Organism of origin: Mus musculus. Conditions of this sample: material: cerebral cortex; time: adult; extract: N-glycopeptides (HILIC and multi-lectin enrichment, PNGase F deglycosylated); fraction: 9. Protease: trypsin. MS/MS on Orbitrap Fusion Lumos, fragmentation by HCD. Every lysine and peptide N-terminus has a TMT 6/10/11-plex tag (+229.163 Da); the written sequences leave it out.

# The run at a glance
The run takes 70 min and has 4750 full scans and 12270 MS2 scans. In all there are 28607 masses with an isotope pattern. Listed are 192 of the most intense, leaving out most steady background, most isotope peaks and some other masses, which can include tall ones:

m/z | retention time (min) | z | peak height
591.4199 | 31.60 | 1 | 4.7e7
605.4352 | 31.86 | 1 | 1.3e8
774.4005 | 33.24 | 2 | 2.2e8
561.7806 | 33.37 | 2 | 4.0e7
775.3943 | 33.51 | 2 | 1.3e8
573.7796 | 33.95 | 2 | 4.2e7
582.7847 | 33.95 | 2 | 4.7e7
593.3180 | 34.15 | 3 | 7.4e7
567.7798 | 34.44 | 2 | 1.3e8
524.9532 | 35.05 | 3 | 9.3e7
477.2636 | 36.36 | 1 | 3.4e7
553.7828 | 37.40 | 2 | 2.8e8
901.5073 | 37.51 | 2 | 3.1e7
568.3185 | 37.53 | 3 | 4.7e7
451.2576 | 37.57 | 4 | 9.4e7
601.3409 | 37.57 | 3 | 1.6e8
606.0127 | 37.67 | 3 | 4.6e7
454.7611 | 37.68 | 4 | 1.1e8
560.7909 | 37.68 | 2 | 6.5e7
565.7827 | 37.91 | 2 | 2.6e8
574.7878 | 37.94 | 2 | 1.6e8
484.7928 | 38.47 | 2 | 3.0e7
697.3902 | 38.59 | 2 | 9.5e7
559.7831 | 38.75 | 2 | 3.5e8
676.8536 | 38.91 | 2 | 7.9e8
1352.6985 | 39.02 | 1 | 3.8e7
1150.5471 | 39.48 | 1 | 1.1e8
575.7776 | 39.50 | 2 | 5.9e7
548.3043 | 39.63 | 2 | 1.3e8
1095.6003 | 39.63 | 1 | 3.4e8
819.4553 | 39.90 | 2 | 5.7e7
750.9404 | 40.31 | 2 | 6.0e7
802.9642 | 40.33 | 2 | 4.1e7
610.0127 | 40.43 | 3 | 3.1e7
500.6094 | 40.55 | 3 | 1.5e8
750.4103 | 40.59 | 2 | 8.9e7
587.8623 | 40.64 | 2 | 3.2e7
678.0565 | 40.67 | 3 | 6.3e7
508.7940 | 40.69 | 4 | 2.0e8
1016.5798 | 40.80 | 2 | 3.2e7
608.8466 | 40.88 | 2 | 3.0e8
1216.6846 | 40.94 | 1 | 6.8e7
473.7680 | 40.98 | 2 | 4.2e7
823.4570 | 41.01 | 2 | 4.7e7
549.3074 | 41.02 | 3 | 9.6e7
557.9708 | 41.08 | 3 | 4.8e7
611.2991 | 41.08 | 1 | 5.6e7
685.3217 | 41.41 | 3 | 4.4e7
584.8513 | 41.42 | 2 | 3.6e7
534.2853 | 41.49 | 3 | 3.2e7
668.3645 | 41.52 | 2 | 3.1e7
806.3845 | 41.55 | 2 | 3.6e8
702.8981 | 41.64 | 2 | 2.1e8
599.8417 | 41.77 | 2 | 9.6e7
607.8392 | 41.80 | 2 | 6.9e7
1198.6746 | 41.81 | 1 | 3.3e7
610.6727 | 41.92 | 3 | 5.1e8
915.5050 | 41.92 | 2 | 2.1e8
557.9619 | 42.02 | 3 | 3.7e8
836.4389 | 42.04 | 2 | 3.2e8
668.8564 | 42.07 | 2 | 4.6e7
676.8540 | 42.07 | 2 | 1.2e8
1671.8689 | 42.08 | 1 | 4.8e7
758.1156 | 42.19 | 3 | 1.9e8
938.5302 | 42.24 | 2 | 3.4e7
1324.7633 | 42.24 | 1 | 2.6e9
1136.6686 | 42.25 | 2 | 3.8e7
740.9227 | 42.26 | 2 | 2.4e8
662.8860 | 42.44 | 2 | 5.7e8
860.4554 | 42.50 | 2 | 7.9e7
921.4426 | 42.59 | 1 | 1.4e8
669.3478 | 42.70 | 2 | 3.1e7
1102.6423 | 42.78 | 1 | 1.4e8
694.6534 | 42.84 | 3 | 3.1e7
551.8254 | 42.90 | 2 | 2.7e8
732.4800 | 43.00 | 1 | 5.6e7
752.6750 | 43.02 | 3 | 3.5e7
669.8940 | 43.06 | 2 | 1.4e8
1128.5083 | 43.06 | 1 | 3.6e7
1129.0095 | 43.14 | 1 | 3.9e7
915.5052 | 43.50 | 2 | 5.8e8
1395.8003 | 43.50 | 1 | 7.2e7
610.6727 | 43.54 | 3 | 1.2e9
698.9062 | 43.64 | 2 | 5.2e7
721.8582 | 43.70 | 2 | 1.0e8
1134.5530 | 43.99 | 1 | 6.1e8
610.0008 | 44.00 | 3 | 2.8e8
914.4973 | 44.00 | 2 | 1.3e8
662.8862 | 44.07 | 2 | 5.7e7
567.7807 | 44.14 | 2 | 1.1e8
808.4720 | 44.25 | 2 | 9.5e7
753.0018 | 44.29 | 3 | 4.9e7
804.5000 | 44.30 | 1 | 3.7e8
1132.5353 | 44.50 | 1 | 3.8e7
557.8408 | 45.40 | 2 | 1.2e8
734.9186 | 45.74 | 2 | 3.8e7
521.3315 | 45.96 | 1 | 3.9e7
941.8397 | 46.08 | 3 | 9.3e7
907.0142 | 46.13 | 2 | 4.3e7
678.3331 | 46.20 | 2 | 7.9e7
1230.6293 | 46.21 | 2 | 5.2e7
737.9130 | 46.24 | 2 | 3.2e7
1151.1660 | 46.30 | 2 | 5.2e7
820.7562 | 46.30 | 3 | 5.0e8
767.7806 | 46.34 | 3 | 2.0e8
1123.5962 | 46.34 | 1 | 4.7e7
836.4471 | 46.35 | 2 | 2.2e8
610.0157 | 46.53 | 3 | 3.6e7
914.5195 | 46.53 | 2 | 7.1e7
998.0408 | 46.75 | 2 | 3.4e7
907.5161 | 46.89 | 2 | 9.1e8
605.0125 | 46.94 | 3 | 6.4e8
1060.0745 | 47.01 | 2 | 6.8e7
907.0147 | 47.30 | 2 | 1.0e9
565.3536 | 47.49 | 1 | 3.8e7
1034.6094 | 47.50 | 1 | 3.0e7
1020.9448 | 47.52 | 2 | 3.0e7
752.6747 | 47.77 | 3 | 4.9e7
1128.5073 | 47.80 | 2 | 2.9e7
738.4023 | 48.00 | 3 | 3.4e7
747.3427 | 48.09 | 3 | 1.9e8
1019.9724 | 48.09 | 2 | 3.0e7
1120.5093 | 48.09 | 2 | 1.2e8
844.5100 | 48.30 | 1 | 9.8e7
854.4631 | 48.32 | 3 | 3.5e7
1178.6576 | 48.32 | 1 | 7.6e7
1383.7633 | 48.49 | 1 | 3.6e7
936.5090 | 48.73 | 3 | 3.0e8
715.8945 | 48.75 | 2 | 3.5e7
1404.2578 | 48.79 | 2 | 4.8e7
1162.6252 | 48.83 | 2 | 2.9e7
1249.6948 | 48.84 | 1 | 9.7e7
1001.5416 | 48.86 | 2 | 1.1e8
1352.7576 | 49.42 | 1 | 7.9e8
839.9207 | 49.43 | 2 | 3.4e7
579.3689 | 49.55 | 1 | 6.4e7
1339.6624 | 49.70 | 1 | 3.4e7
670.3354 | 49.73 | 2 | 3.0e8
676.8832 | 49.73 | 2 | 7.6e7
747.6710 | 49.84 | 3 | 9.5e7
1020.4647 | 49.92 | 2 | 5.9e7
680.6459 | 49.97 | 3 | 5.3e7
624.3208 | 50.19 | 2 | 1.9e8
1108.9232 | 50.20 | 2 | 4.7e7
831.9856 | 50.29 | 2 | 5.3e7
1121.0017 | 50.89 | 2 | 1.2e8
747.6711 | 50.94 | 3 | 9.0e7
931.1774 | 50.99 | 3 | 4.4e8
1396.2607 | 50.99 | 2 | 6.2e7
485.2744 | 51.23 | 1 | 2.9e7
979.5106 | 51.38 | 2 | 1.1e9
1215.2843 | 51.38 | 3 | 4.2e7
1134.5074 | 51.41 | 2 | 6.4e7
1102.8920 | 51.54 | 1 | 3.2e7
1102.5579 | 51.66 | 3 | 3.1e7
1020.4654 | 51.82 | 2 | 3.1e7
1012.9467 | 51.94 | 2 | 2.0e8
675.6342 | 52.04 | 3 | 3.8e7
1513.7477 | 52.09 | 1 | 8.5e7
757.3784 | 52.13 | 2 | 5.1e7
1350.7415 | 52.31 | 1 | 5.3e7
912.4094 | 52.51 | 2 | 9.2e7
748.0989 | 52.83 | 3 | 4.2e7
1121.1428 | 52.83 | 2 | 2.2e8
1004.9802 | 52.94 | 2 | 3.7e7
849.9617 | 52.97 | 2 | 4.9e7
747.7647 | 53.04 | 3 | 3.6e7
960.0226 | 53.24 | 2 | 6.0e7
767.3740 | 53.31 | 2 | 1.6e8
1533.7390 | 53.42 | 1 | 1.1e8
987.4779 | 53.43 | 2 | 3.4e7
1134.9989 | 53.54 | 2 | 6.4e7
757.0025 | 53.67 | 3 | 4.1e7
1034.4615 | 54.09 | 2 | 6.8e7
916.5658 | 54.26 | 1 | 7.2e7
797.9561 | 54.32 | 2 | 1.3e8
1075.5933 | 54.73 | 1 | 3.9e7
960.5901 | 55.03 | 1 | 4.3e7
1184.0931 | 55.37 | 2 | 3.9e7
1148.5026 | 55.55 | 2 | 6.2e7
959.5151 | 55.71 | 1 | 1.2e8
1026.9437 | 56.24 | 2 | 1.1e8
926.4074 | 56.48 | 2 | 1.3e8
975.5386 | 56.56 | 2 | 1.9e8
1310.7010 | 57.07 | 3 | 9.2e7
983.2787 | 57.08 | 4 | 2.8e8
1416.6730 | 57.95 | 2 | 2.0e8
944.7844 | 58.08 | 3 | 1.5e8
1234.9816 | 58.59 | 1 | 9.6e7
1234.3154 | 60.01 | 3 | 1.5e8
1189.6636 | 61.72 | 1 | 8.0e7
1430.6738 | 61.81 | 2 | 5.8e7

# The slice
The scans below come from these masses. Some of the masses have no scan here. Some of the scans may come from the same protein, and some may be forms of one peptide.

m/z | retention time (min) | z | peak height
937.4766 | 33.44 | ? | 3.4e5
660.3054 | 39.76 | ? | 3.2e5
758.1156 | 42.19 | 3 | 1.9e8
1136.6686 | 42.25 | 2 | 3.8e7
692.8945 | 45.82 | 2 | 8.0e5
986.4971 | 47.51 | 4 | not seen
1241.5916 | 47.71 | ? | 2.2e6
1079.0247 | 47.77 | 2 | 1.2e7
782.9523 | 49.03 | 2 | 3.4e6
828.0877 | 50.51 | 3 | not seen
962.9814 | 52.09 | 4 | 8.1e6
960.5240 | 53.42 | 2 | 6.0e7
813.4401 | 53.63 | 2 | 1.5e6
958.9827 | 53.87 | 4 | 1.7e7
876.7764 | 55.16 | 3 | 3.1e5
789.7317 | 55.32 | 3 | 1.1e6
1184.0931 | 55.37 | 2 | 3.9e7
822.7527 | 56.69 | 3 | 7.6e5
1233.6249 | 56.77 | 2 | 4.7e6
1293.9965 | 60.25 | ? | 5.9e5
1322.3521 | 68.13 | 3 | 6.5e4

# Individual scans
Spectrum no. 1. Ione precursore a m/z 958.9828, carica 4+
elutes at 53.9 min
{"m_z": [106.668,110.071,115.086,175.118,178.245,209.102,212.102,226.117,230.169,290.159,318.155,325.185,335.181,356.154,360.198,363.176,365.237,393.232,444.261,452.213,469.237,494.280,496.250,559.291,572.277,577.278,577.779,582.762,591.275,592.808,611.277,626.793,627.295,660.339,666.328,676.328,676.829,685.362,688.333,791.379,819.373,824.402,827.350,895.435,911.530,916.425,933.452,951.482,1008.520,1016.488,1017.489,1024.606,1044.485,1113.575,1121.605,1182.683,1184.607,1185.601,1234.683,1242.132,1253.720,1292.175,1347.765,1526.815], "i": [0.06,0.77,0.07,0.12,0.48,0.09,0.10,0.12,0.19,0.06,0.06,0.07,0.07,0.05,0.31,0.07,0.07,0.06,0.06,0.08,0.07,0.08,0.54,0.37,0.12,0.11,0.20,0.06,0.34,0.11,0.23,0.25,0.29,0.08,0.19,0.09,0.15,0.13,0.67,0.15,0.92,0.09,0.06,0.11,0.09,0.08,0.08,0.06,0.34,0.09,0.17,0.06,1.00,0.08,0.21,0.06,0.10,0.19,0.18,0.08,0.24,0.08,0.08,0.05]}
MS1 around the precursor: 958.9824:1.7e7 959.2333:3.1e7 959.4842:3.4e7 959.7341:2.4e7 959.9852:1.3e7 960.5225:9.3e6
Best candidate: VDDEMPQHAVLSGPNLFINNLN(deam)KTDN(deam)GTYR (uncertain, 45%) or VDDEMPQHAVLSGPNLFINN(deam)LNKTDN(deam)GTYR (outside chance, 20%) or VDDEMPQHAVLSGPN(deam)LFINNLNKTDN(deam)GTYR (outside chance, 15%) or VDDEMPQHAVLSGPNLFIN(deam)NLNKTDN(deam)GTYR (outside chance, 10%)
Too few site-determining ions to place the modification firmly.
Annotation under the best match: 110.071: imm H | 175.118: y1 | 209.102: internal HA | 212.102: internal PN | 226.117: internal PQ | 230.169: whole tag | 325.185: internal PNL | 356.154: internal SGPN | 363.176: internal PQH | 444.261: b2 | 496.250: y4 | 559.291: b3 | 582.762: b8-NH3 2+ | 591.275: b8 2+ | 592.808: y8 2+ | 611.277: y5 | 626.793: b9 2+ | 627.295: b9 2+ iso1 | 660.339: a4 | 676.328: b10 2+ | 676.829: b10 2+ iso1 | 688.333: b4 | 791.379: a5 | 819.373: b5 | 827.350: y7 | 916.425: b6 | 1016.488: a7 | 1044.485: b7 | 1184.607: y8

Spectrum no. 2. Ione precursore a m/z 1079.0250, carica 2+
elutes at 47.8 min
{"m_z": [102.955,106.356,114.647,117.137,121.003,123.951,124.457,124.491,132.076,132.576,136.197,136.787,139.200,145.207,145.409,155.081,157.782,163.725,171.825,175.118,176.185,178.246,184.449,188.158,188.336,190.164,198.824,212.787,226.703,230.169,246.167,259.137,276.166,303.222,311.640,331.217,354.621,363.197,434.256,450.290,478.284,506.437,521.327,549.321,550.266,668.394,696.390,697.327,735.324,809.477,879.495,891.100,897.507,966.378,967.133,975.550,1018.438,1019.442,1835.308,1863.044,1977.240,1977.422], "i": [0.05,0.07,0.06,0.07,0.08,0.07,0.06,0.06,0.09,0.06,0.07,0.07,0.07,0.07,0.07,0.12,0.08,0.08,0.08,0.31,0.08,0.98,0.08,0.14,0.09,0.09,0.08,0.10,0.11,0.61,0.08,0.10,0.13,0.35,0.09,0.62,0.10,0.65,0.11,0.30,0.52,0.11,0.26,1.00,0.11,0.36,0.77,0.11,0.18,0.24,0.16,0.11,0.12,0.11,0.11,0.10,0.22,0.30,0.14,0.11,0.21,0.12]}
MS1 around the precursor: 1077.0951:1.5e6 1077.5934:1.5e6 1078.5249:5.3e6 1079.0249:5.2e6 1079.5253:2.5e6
Best candidate: TFAFISNQPGEGEAN(deam)STR isolated at M+1 (probable, 90%)
Annotation: 155.081: internal PG | 175.118: y1 | 230.169: whole tag | 259.137: y2-NH3 | 276.166: y2 | 303.222: a1 | 331.217: b1 | 363.197: y3 | 450.290: a2 | 478.284: b2 | 521.327: a3 | 549.321: b3 | 668.394: a4 | 696.390: b4 | 735.324: y7 | 809.477: b5 | 1018.438: y10 | 1019.442: y10 iso1

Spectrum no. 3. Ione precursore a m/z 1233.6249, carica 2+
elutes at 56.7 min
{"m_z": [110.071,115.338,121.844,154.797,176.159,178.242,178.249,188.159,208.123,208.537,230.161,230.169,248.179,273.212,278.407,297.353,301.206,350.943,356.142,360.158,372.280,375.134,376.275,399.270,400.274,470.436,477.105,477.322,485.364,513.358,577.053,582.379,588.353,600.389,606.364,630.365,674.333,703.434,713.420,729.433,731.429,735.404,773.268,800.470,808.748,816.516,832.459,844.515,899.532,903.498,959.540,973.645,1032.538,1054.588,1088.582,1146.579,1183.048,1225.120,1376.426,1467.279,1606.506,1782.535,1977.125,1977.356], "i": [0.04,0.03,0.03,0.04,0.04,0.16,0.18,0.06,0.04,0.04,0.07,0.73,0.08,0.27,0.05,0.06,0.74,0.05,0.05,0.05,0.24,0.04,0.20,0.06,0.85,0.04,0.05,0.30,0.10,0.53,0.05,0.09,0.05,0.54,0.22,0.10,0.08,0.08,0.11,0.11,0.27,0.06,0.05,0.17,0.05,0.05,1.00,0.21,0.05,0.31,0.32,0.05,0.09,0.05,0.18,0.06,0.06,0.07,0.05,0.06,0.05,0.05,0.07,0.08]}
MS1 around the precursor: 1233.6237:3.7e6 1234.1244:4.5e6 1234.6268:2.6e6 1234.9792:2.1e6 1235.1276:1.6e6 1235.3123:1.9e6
Best candidate: AVISMLN(deam)ETMNEAPEETK (probable, 90%)
Annotation: 230.169: whole tag | 273.212: a1 | 301.206: b1 | 356.142: internal PEE | 360.158: internal MLN(deam) | 372.280: a2 | 375.134: internal MNE | 376.275: y1 | 400.274: b2 | 477.322: y2 | 485.364: a3 | 513.358: b3 | 582.379: b4-H2O | 588.353: y3-H2O | 600.389: b4 | 606.364: y3 | 703.434: a5 | 713.420: b5-H2O | 731.429: b5 | 735.404: y4 | 816.516: a6 | 832.459: y5 | 844.515: b6 | 903.498: y6 | 959.540: b7 | 1032.538: y7 | 1088.582: b8 | 1146.579: y8 | 1225.120: precursor-NH3 2+

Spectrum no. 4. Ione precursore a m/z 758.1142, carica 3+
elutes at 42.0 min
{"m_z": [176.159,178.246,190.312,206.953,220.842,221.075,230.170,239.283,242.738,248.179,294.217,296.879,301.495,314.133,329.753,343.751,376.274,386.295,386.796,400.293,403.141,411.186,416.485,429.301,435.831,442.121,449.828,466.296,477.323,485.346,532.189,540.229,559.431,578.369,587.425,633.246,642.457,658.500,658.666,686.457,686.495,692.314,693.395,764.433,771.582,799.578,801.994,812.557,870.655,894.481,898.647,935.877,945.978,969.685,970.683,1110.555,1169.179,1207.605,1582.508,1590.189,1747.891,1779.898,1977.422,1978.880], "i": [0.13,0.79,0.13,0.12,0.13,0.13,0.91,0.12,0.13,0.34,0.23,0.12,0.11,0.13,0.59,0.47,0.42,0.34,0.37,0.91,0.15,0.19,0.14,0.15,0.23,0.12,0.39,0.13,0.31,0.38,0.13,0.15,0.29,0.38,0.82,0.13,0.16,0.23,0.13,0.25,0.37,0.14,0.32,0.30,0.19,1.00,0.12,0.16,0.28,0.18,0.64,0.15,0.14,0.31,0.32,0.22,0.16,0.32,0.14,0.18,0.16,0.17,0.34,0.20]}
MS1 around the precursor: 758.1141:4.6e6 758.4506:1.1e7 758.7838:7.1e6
Best candidate: KVLVAPPSEEAN(deam)TTK (probable, 90%)
Annotation: 230.170: whole tag | 294.217: b1 2+ | 314.133: internal PSE | 343.751: b2 2+ | 376.274: y1 | 400.293: b3 2+ | 411.186: internal PPSE | 449.828: b4 2+ | 477.323: y2 | 485.346: b5 2+ | 540.229: internal PPSEE | 559.431: a1 | 578.369: y3 | 587.425: b1 | 658.500: a2 | 686.495: b2 | 693.395: y4 | 764.433: y5 | 771.582: a3 | 799.578: b3 | 870.655: a4 | 898.647: b4 | 969.685: b5 | 970.683: b5 iso1

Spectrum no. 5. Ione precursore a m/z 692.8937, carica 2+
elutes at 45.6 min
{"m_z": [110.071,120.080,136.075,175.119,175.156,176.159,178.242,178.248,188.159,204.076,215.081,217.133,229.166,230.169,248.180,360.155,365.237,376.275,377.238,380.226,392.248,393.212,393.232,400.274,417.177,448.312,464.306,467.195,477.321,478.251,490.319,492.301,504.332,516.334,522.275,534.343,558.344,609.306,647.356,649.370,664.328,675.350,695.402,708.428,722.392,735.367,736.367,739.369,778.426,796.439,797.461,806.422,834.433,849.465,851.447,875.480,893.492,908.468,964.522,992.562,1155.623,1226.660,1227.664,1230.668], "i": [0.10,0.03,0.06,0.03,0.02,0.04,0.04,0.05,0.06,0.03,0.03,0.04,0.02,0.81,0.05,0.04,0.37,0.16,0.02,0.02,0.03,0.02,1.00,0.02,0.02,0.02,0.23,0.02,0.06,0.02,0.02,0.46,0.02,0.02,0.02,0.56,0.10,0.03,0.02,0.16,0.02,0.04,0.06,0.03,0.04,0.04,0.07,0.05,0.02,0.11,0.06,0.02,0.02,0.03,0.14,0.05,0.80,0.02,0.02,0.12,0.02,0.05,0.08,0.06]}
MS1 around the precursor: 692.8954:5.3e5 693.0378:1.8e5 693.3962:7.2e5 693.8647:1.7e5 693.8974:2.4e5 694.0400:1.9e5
Best candidate: YVPFN(deam)GTK (secure, 99%)
Annotation: 120.080: imm F | 136.075: imm Y | 230.169: whole tag | 360.155: internal PFN(deam) | 365.237: a1 | 376.275: y1 | 393.232: b1 | 417.177: internal PFN(deam)G | 464.306: a2 | 477.321: y2 | 492.301: b2 | 516.334: y3-H2O | 534.343: y3 | 649.370: y4 | 778.426: y5-H2O | 796.439: y5 | 851.447: b5 | 875.480: y6-H2O | 893.492: y6 | 908.468: b6 | 992.562: y7

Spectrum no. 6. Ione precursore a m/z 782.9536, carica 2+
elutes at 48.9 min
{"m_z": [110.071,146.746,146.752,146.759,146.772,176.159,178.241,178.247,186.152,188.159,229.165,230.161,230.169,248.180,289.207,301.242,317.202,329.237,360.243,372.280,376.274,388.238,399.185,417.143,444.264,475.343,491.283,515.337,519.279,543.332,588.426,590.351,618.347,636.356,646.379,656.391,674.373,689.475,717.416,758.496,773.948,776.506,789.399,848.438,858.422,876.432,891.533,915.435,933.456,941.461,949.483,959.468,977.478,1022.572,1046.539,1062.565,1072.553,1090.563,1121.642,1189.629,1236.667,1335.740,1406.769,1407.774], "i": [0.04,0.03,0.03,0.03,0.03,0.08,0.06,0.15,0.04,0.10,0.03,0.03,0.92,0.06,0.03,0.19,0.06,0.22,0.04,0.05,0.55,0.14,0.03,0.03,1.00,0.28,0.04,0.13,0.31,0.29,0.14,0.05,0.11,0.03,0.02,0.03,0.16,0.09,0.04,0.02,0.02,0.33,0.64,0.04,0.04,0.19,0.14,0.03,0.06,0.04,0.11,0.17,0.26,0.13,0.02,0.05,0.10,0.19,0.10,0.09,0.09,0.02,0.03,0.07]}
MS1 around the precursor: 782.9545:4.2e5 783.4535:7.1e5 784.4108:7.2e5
Best candidate: VDVMN(deam)STLVK (secure, 99%)
Annotation: 230.169: whole tag | 301.242: a1 | 329.237: b1 | 376.274: y1 | 444.264: b2 | 475.343: y2 | 515.337: a3 | 543.332: b3 | 588.426: y3 | 646.379: a4 | 674.373: b4 | 689.475: y4 | 758.496: y5-H2O | 773.948: precursor-H2O 2+ | 776.506: y5 | 789.399: b5 | 848.438: a6 | 858.422: b6-H2O | 876.432: b6 | 891.533: y6 | 949.483: a7 | 959.468: b7-H2O | 977.478: b7 | 1022.572: y7 | 1062.565: a8 | 1072.553: b8-H2O | 1090.563: b8 | 1121.642: y8 | 1189.629: b9 | 1236.667: y9

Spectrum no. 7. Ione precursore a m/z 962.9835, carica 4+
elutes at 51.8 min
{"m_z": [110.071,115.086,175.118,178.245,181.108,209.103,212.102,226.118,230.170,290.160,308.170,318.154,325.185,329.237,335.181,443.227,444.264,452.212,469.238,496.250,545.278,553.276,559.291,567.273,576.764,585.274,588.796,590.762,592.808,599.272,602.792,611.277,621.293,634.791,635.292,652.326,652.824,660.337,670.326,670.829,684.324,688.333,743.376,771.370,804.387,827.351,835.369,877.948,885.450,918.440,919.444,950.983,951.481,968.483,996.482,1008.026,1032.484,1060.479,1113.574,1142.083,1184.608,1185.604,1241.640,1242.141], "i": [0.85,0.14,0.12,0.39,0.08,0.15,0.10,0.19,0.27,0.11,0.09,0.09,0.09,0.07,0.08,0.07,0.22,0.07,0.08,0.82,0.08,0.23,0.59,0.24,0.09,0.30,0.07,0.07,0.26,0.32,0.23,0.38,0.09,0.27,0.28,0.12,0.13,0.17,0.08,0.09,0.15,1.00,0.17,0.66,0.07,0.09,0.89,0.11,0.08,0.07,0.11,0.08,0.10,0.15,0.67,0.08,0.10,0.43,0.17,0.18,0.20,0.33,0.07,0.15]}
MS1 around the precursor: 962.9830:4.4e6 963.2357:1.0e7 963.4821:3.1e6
Best candidate: VDDEM(ox)PQHAVLSGPNLFINNLN(deam)KTDN(deam)GTYR (favoured, 75%) or VDDEM(ox)PQHAVLSGPNLFINN(deam)LNKTDN(deam)GTYR (outside chance, 10%) or VDDEM(ox)PQHAVLSGPNLFIN(deam)NLNKTDN(deam)GTYR (outside chance, 10%)
Too few site-determining ions to place the modification firmly.
Annotation under the best match: 110.071: imm H | 175.118: y1 | 181.108: internal HA-CO | 209.103: internal HA | 212.102: internal PN | 226.118: internal PQ | 230.170: whole tag | 308.170: internal HAV | 325.185: internal PNL | 329.237: b1 | 444.264: b2 | 496.250: y4 | 559.291: b3 | 590.762: b8-NH3 2+ | 592.808: y8 2+ | 599.272: b8 2+ | 611.277: y5 | 634.791: b9 2+ | 635.292: b9 2+ iso1 | 660.337: a4 | 670.326: b4-H2O | 684.324: b10 2+ | 688.333: b4 | 771.370: b5-CH4SO | 804.387: b13-NH3 2+ | 827.351: y7 | 835.369: b5 | 918.440: b15 2+ | 950.983: y14 2+ | 951.481: y14 2+ iso1 | 996.482: b7-CH4SO | 1032.484: a7 | 1060.479: b7 | 1184.608: y8 | 1241.640: y20 2+ | 1242.141: y20 2+ iso1

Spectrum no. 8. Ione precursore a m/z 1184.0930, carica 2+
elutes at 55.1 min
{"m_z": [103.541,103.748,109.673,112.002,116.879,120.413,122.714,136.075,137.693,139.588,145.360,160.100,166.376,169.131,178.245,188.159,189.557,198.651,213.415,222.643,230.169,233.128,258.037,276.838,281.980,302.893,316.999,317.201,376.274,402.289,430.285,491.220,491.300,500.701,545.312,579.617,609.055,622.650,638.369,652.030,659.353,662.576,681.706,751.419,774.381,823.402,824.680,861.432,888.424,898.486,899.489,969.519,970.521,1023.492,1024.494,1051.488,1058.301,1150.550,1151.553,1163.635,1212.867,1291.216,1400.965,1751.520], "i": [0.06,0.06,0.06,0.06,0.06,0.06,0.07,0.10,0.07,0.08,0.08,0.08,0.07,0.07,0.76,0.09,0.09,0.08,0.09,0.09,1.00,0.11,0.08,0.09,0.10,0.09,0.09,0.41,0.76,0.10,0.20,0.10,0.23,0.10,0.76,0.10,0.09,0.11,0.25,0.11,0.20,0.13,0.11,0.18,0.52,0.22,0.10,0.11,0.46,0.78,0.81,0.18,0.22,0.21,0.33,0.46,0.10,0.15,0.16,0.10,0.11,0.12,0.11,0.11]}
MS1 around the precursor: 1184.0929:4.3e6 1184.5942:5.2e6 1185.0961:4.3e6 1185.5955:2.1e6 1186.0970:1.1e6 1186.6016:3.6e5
Best candidate: SLDNDNYVFTAPYFN(deam)K (secure, 99%)
Annotation: 136.075: imm Y | 230.169: whole tag | 317.201: b1 | 376.274: y1 | 402.289: a2 | 430.285: b2 | 491.300: y2 | 545.312: b3 | 638.369: y3 | 659.353: b4 | 774.381: b5 | 888.424: b6 | 898.486: y5 | 899.489: y5 iso1 | 969.519: y6 | 970.521: y6 iso1 | 1023.492: a7 | 1051.488: b7 | 1150.550: b8 | 1151.553: b8 iso1

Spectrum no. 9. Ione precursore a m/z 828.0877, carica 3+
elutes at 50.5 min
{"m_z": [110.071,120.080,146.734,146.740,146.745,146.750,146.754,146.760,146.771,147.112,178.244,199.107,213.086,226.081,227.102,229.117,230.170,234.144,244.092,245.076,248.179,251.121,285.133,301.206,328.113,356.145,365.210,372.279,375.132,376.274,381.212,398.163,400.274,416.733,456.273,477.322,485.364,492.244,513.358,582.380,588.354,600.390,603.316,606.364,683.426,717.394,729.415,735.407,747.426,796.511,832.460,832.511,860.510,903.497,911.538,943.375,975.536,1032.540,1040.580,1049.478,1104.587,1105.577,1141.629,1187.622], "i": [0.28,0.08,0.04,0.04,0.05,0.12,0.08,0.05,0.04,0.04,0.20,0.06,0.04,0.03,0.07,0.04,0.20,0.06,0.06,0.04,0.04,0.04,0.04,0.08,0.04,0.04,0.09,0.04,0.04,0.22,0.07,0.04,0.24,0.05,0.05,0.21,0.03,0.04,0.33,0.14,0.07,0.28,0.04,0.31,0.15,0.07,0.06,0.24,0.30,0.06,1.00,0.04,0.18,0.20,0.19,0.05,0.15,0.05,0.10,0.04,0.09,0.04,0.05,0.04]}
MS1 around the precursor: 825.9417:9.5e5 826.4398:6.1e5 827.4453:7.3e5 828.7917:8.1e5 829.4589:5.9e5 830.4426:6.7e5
Against scan 3, this peptide measures about 16.01 Da heavier. Recurring here: scan 3's b4, y1, y2, y3, y4, y5, y6 and y7. Moved by the same mass: that scan's b5 to 747.426, b6 to 860.510, b7 to 975.536, b8 to 1104.587.
Best candidate: AVISM(ox)LN(deam)ETMNEAPEETK (probable, 90%)
Annotation: 199.107: internal PE-CO | 226.081: internal NE-H2O | 227.102: internal PE | 229.117: internal LN(deam) | 230.170: whole tag | 244.092: internal NE | 245.076: internal N(deam)E | 301.206: b1 | 356.145: internal PEE | 372.279: a2 | 375.132: internal MNE | 376.274: y1 | 400.274: b2 | 416.733: y5 2+ | 477.322: y2 | 485.364: a3 | 513.358: b3 | 582.380: b4-H2O | 588.354: y3-H2O | 600.390: b4 | 606.364: y3 | 683.426: b5-CH4SO | 717.394: y4-H2O | 729.415: b5-H2O | 735.407: y4 | 747.426: b5 | 796.511: b6-CH4SO | 832.460: y5 | 832.511: a6 | 860.510: b6 | 903.497: y6 | 911.538: b7-CH4SO | 975.536: b7 | 1032.540: y7 | 1040.580: b8-CH4SO | 1104.587: b8 | 1105.577: b8 iso1 | 1141.629: b9-CH4SO | 1187.622: b9-H2O

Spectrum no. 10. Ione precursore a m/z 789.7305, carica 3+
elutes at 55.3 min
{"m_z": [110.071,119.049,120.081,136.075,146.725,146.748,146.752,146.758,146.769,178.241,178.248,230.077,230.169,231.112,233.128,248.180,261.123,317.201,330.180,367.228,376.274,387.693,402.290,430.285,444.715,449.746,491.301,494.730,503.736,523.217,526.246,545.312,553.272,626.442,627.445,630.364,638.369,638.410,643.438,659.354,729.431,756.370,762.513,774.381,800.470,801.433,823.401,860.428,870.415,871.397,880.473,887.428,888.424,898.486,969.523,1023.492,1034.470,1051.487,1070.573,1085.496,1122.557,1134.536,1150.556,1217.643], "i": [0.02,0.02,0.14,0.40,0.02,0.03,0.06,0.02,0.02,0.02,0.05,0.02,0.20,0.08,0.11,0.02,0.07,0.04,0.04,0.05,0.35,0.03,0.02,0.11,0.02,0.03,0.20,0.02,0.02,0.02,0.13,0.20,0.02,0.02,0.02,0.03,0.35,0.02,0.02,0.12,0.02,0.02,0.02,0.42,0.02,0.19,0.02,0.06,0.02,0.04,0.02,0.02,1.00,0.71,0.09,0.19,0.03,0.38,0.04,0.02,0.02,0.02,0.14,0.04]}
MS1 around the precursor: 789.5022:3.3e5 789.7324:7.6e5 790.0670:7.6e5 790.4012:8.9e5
Same neutral mass as scan 8, at another charge and at about the same time. The peaks in common include that scan's b6, b7, b8, y1, y2, y3, y5 and y6.
Best candidate: SLDNDNYVFTAPYFN(deam)K (secure, 99%)
Annotation: 120.081: imm F | 136.075: imm Y | 230.077: internal DN | 230.169: whole tag | 233.128: internal PY-CO | 261.123: internal PY | 317.201: b1 | 376.274: y1 | 402.290: a2 | 430.285: b2 | 449.746: y5 2+ | 491.301: y2 | 523.217: internal PYFN(deam) | 545.312: b3 | 638.369: y3 | 659.354: b4 | 756.370: b5-H2O | 774.381: b5 | 801.433: y4 | 860.428: a6 | 870.415: b6-H2O | 871.397: b6-NH3 | 888.424: b6 | 898.486: y5 | 969.523: y6 | 1023.492: a7 | 1034.470: b7-NH3 | 1051.487: b7 | 1070.573: y7 | 1122.557: a8 | 1150.556: b8 | 1217.643: y8

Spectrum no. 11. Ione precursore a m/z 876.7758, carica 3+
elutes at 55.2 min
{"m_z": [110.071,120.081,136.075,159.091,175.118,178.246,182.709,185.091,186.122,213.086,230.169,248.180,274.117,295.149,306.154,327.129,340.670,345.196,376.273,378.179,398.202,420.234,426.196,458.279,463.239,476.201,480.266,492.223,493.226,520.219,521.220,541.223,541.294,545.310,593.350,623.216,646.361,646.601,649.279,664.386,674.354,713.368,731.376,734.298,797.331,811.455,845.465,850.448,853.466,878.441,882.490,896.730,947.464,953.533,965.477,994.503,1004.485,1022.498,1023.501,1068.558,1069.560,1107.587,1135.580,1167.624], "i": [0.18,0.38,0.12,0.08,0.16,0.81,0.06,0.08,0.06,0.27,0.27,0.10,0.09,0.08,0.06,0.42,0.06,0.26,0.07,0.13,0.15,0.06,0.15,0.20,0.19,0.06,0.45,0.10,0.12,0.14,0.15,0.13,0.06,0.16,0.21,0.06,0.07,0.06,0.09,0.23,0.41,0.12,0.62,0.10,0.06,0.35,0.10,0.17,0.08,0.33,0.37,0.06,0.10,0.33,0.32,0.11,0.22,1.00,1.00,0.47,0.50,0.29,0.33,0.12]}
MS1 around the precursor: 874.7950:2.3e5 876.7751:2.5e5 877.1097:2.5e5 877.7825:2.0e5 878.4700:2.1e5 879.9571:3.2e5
Best candidate: N(deam)ISEGFSGIPDNVDAAFALPAHR (secure, 99%)
Annotation: 110.071: imm H | 120.081: imm F | 175.118: y1 | 185.091: internal PD-CO | 213.086: internal PD | 230.169: whole tag | 295.149: y2-NH3 | 306.154: internal PAH | 327.129: internal PDN | 345.196: b1 | 426.196: internal PDNV | 458.279: b2 | 463.239: y4-NH3 | 480.266: y4 | 541.223: internal PDNVD | 545.310: b3 | 593.350: y5 | 646.361: a4 | 664.386: y6 | 674.354: b4 | 713.368: b5-H2O | 731.376: b5 | 811.455: y7 | 850.448: a6 | 878.441: b6 | 882.490: y8 | 947.464: b7-H2O | 953.533: y9 | 965.477: b7 | 994.503: a8 | 1004.485: b8-H2O | 1022.498: b8 | 1023.501: b8 iso1 | 1068.558: y10 | 1069.560: y10 iso1 | 1107.587: a9 | 1135.580: b9 | 1167.624: y11

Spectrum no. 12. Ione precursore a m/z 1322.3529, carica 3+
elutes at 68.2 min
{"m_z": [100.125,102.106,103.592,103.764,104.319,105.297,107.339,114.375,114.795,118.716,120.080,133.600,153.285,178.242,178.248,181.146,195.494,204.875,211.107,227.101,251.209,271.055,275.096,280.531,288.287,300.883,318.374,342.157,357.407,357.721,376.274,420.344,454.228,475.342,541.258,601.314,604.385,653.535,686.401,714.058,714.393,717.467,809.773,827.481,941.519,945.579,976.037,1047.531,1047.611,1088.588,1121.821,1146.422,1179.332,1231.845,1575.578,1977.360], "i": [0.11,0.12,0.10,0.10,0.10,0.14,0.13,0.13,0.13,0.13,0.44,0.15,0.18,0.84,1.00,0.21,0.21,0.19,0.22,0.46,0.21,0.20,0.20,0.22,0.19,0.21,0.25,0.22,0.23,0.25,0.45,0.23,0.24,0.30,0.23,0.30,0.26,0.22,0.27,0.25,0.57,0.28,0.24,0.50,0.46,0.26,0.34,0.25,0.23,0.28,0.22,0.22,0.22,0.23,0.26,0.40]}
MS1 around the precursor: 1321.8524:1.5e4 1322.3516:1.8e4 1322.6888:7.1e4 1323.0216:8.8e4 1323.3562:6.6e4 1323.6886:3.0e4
Best candidate: QENIINFFEDNFVPEINVTTPSQNEVLEVK (probable, 90%)
Annotation: 120.080: imm F | 376.274: y1 | 454.228: internal PEIN | 475.342: y2 | 601.314: b3 | 604.385: y3 | 686.401: a4 | 714.393: b4 | 717.467: y4 | 827.481: b5 | 941.519: b6 | 945.579: y6 | 1088.588: b7

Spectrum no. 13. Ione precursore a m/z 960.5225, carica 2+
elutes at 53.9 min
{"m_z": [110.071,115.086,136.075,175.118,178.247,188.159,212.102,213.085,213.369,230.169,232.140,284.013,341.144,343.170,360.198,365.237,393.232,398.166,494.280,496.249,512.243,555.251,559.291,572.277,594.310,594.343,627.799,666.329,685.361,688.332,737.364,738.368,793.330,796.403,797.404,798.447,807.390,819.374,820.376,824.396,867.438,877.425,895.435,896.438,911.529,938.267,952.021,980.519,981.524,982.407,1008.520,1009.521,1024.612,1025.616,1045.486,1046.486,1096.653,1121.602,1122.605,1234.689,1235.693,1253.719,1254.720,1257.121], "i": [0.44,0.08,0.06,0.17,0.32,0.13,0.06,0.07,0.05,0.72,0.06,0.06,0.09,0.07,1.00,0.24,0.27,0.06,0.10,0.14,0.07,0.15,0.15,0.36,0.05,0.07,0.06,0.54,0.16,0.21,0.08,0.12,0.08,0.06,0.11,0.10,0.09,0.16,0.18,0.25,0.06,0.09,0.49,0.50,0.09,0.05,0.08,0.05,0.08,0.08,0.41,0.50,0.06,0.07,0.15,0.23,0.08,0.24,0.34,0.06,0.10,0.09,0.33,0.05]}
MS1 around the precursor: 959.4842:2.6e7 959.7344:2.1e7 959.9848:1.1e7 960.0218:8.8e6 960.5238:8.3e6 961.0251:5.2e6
Best candidate: YTGN(deam)ASALLILPDQGR isolated at M+1 (probable, 90%)
Annotation: 136.075: imm Y | 175.118: y1 | 213.085: internal PD | 230.169: whole tag | 232.140: y2 | 341.144: internal PDQ | 343.170: y3-NH3 | 360.198: y3 | 365.237: a1 | 393.232: b1 | 398.166: internal PDQG | 494.280: b2 | 555.251: y5-NH3 | 572.277: y5 | 666.329: b4 | 685.361: y6 | 737.364: b5 | 738.368: b5 iso1 | 796.403: a6 | 797.404: a6 iso1 | 798.447: y7 | 824.396: b6 | 867.438: a7 | 877.425: b7-H2O | 895.435: b7 | 896.438: b7 iso1 | 911.529: y8 | 980.519: a8 | 981.524: a8 iso1 | 1008.520: b8 | 1009.521: b8 iso1 | 1024.612: y9 | 1025.616: y9 iso1 | 1121.602: b9 | 1122.605: b9 iso1 | 1234.689: b10 | 1235.693: b10 iso1 | 1253.719: y12 | 1254.720: y12 iso1

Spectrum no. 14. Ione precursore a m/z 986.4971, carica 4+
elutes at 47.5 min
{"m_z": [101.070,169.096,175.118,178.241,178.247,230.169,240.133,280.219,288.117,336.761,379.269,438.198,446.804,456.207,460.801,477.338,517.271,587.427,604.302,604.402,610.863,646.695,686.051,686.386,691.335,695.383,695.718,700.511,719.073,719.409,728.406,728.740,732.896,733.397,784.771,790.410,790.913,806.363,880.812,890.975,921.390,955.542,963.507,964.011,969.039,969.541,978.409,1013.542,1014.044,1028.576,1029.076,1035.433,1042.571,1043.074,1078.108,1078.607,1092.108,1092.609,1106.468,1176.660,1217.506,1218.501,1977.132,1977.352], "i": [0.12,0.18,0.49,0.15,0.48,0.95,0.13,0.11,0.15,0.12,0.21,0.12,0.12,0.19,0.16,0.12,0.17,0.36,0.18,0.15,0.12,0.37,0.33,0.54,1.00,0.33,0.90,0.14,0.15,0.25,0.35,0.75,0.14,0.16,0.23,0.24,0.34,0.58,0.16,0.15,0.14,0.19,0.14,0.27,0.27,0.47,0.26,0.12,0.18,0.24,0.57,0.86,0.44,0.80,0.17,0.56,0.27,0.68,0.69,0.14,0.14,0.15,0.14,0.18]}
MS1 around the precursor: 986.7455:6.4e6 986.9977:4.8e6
Best candidate: KIGYWNEDDKFVPAATDAQAGGDN(deam)SSVQN(deam)R (probable, 85%) or KIGYWNEDDKFVPAATDAQAGGDN(deam)SSVQ(deam)NR (outside chance, 15%)
Too few site-determining ions to place the modification firmly.
Annotation under the best match: 101.070: imm Q | 175.118: y1 | 230.169: whole tag | 240.133: internal PAA | 288.117: internal ATD | 379.269: b3 2+ | 456.207: internal PAATD | 460.801: b4 2+ | 517.271: y4 | 587.427: b1 | 604.302: y5 | 604.402: internal KFV | 610.863: b6 2+ | 691.335: y6 | 695.383: b11 3+ | 700.511: b2 | 728.406: b12 3+ | 728.740: b12 3+ iso1 | 732.896: b8 2+ | 733.397: b8 2+ iso1 | 790.410: b9 2+ | 790.913: b9 2+ iso1 | 806.363: y7 | 921.390: y8 | 969.039: b10 2+ | 969.541: b10 2+ iso1 | 978.409: y9 | 1035.433: y10 | 1042.571: b11 2+ | 1043.074: b11 2+ iso1 | 1092.108: b12 2+ | 1092.609: b12 2+ iso1 | 1106.468: y11 | 1217.506: y12-NH3 | 1218.501: y12-NH3 iso1

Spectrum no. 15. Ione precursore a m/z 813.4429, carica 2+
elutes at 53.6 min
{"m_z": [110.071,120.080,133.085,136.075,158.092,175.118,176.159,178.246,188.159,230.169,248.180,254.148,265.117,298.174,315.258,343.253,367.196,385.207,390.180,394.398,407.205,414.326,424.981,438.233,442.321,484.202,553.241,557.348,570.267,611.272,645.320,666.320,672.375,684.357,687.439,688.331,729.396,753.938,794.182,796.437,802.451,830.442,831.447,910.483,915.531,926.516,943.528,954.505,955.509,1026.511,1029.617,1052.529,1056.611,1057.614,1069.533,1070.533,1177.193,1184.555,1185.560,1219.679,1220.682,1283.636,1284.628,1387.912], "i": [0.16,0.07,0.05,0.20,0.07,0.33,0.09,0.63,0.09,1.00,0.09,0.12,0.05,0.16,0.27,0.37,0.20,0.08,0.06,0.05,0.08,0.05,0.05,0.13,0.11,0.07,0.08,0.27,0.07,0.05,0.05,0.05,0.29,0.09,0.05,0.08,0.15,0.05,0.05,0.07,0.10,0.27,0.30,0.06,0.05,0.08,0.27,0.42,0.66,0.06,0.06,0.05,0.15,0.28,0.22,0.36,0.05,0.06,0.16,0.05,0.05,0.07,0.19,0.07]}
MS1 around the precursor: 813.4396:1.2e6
Best candidate: LVDN(deam)GTLLYTMR (secure, 99%)
Annotation: 136.075: imm Y | 158.092: y1-NH3 | 175.118: y1 | 230.169: whole tag | 265.117: internal YT | 315.258: a1 | 343.253: b1 | 390.180: y3-NH3 | 407.205: y3 | 414.326: a2 | 442.321: b2 | 553.241: y4-NH3 | 557.348: b3 | 570.267: y4 | 666.320: y5-NH3 | 672.375: b4 | 729.396: b5 | 796.437: y6 | 802.451: a6 | 830.442: b6 | 915.531: a7 | 943.528: b7 | 954.505: y8 | 1056.611: b8 | 1069.533: y9 | 1184.555: y10 | 1219.679: b9 | 1220.682: b9 iso1 | 1283.636: y11

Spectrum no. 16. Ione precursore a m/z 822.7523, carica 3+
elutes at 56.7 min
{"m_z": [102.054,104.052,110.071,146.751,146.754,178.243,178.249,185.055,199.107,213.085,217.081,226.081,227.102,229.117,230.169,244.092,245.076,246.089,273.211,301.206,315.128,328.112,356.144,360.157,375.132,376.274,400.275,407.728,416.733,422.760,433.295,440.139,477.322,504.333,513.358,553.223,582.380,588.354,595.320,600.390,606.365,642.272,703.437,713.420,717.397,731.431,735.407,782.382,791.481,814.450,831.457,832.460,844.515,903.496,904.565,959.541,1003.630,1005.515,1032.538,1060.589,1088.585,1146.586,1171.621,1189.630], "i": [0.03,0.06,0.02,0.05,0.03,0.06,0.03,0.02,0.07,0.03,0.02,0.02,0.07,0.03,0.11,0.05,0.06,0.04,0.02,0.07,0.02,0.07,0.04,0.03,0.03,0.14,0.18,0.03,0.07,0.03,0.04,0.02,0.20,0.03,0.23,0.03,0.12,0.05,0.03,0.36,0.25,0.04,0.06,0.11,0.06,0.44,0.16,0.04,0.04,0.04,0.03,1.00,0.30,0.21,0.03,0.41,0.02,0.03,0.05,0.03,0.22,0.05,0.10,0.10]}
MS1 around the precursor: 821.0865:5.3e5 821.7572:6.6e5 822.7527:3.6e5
The same neutral mass as scan 3, at another charge and at about the same time. Shared peaks include that scan's y1, y2, y3, y4, y5, y6, y7 and y8.
Best candidate: AVISMLN(deam)ETMNEAPEETK (probable, 90%)
Annotation: 102.054: imm E | 104.052: imm M | 199.107: internal PE-CO | 217.081: internal N(deam)E-CO | 226.081: internal NE-H2O | 227.102: internal PE | 229.117: internal LN(deam) | 230.169: whole tag | 244.092: internal NE | 245.076: internal N(deam)E | 246.089: internal MN | 273.211: a1 | 301.206: b1 | 315.128: internal NEA | 356.144: internal PEE | 360.157: internal MLN(deam) | 375.132: internal MNE | 376.274: y1 | 400.275: b2 | 407.728: y5-H2O 2+ | 416.733: y5 2+ | 477.322: y2 | 513.358: b3 | 582.380: b4-H2O | 588.354: y3-H2O | 600.390: b4 | 606.365: y3 | 703.437: a5 | 713.420: b5-H2O | 717.397: y4-H2O | 731.431: b5 | 735.407: y4 | 814.450: y5-H2O | 832.460: y5 | 844.515: b6 | 903.496: y6 | 959.541: b7 | 1032.538: y7 | 1060.589: a8 | 1088.585: b8 | 1146.586: y8 | 1171.621: b9-H2O | 1189.630: b9

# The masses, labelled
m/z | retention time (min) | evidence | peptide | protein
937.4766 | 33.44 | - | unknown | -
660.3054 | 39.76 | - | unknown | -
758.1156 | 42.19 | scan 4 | KVLVAPPSEEAN(deam)TTK | Slc1a2
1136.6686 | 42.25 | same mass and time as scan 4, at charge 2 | KVLVAPPSEEAN(deam)TTK | Slc1a2
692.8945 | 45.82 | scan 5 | YVPFN(deam)GTK | Nfasc
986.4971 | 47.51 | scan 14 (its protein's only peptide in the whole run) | KIGYWNEDDKFVPAATDAQAGGDN(deam)SSVQN(deam)R (site uncertain) | Gria1 (rests on one peptide)
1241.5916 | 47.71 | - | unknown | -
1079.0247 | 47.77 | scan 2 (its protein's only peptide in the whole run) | TFAFISNQPGEGEAN(deam)STR isolated at M+1 | Lingo1 (rests on one peptide)
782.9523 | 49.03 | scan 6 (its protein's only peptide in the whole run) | VDVMN(deam)STLVK | Chl1 (rests on one peptide)
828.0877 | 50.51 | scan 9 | AVISM(ox)LN(deam)ETMNEAPEETK | Slc1a2
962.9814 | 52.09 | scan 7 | VDDEM(ox)PQHAVLSGPNLFINNLN(deam)KTDN(deam)GTYR (site uncertain) | Cadm1
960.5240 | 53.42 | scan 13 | YTGN(deam)ASALLILPDQGR isolated at M+1 | Serpina3k
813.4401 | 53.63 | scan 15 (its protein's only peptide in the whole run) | LVDN(deam)GTLLYTMR | Gabra3 (rests on one peptide)
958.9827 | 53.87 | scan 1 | VDDEMPQHAVLSGPNLFINNLN(deam)KTDN(deam)GTYR (site uncertain) | Cadm1
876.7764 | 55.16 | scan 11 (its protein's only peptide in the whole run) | N(deam)ISEGFSGIPDNVDAAFALPAHR | Vtn (rests on one peptide)
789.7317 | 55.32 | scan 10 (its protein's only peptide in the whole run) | SLDNDNYVFTAPYFN(deam)K | Cacna2d1 (rests on one peptide)
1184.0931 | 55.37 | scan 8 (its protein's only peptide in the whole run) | SLDNDNYVFTAPYFN(deam)K | Cacna2d1 (rests on one peptide)
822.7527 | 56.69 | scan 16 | AVISMLN(deam)ETMNEAPEETK | Slc1a2
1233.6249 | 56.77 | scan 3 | AVISMLN(deam)ETMNEAPEETK | Slc1a2
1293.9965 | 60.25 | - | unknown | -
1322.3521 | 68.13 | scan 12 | QENIINFFEDNFVPEINVTTPSQNEVLEVK | Amph

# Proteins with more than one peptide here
- Scans 3, 4, 9 and 16: 2 peptides of Excitatory amino acid transporter 2 (Slc1a2, P43006). These scans cover residues 194-226 of its 572 residues.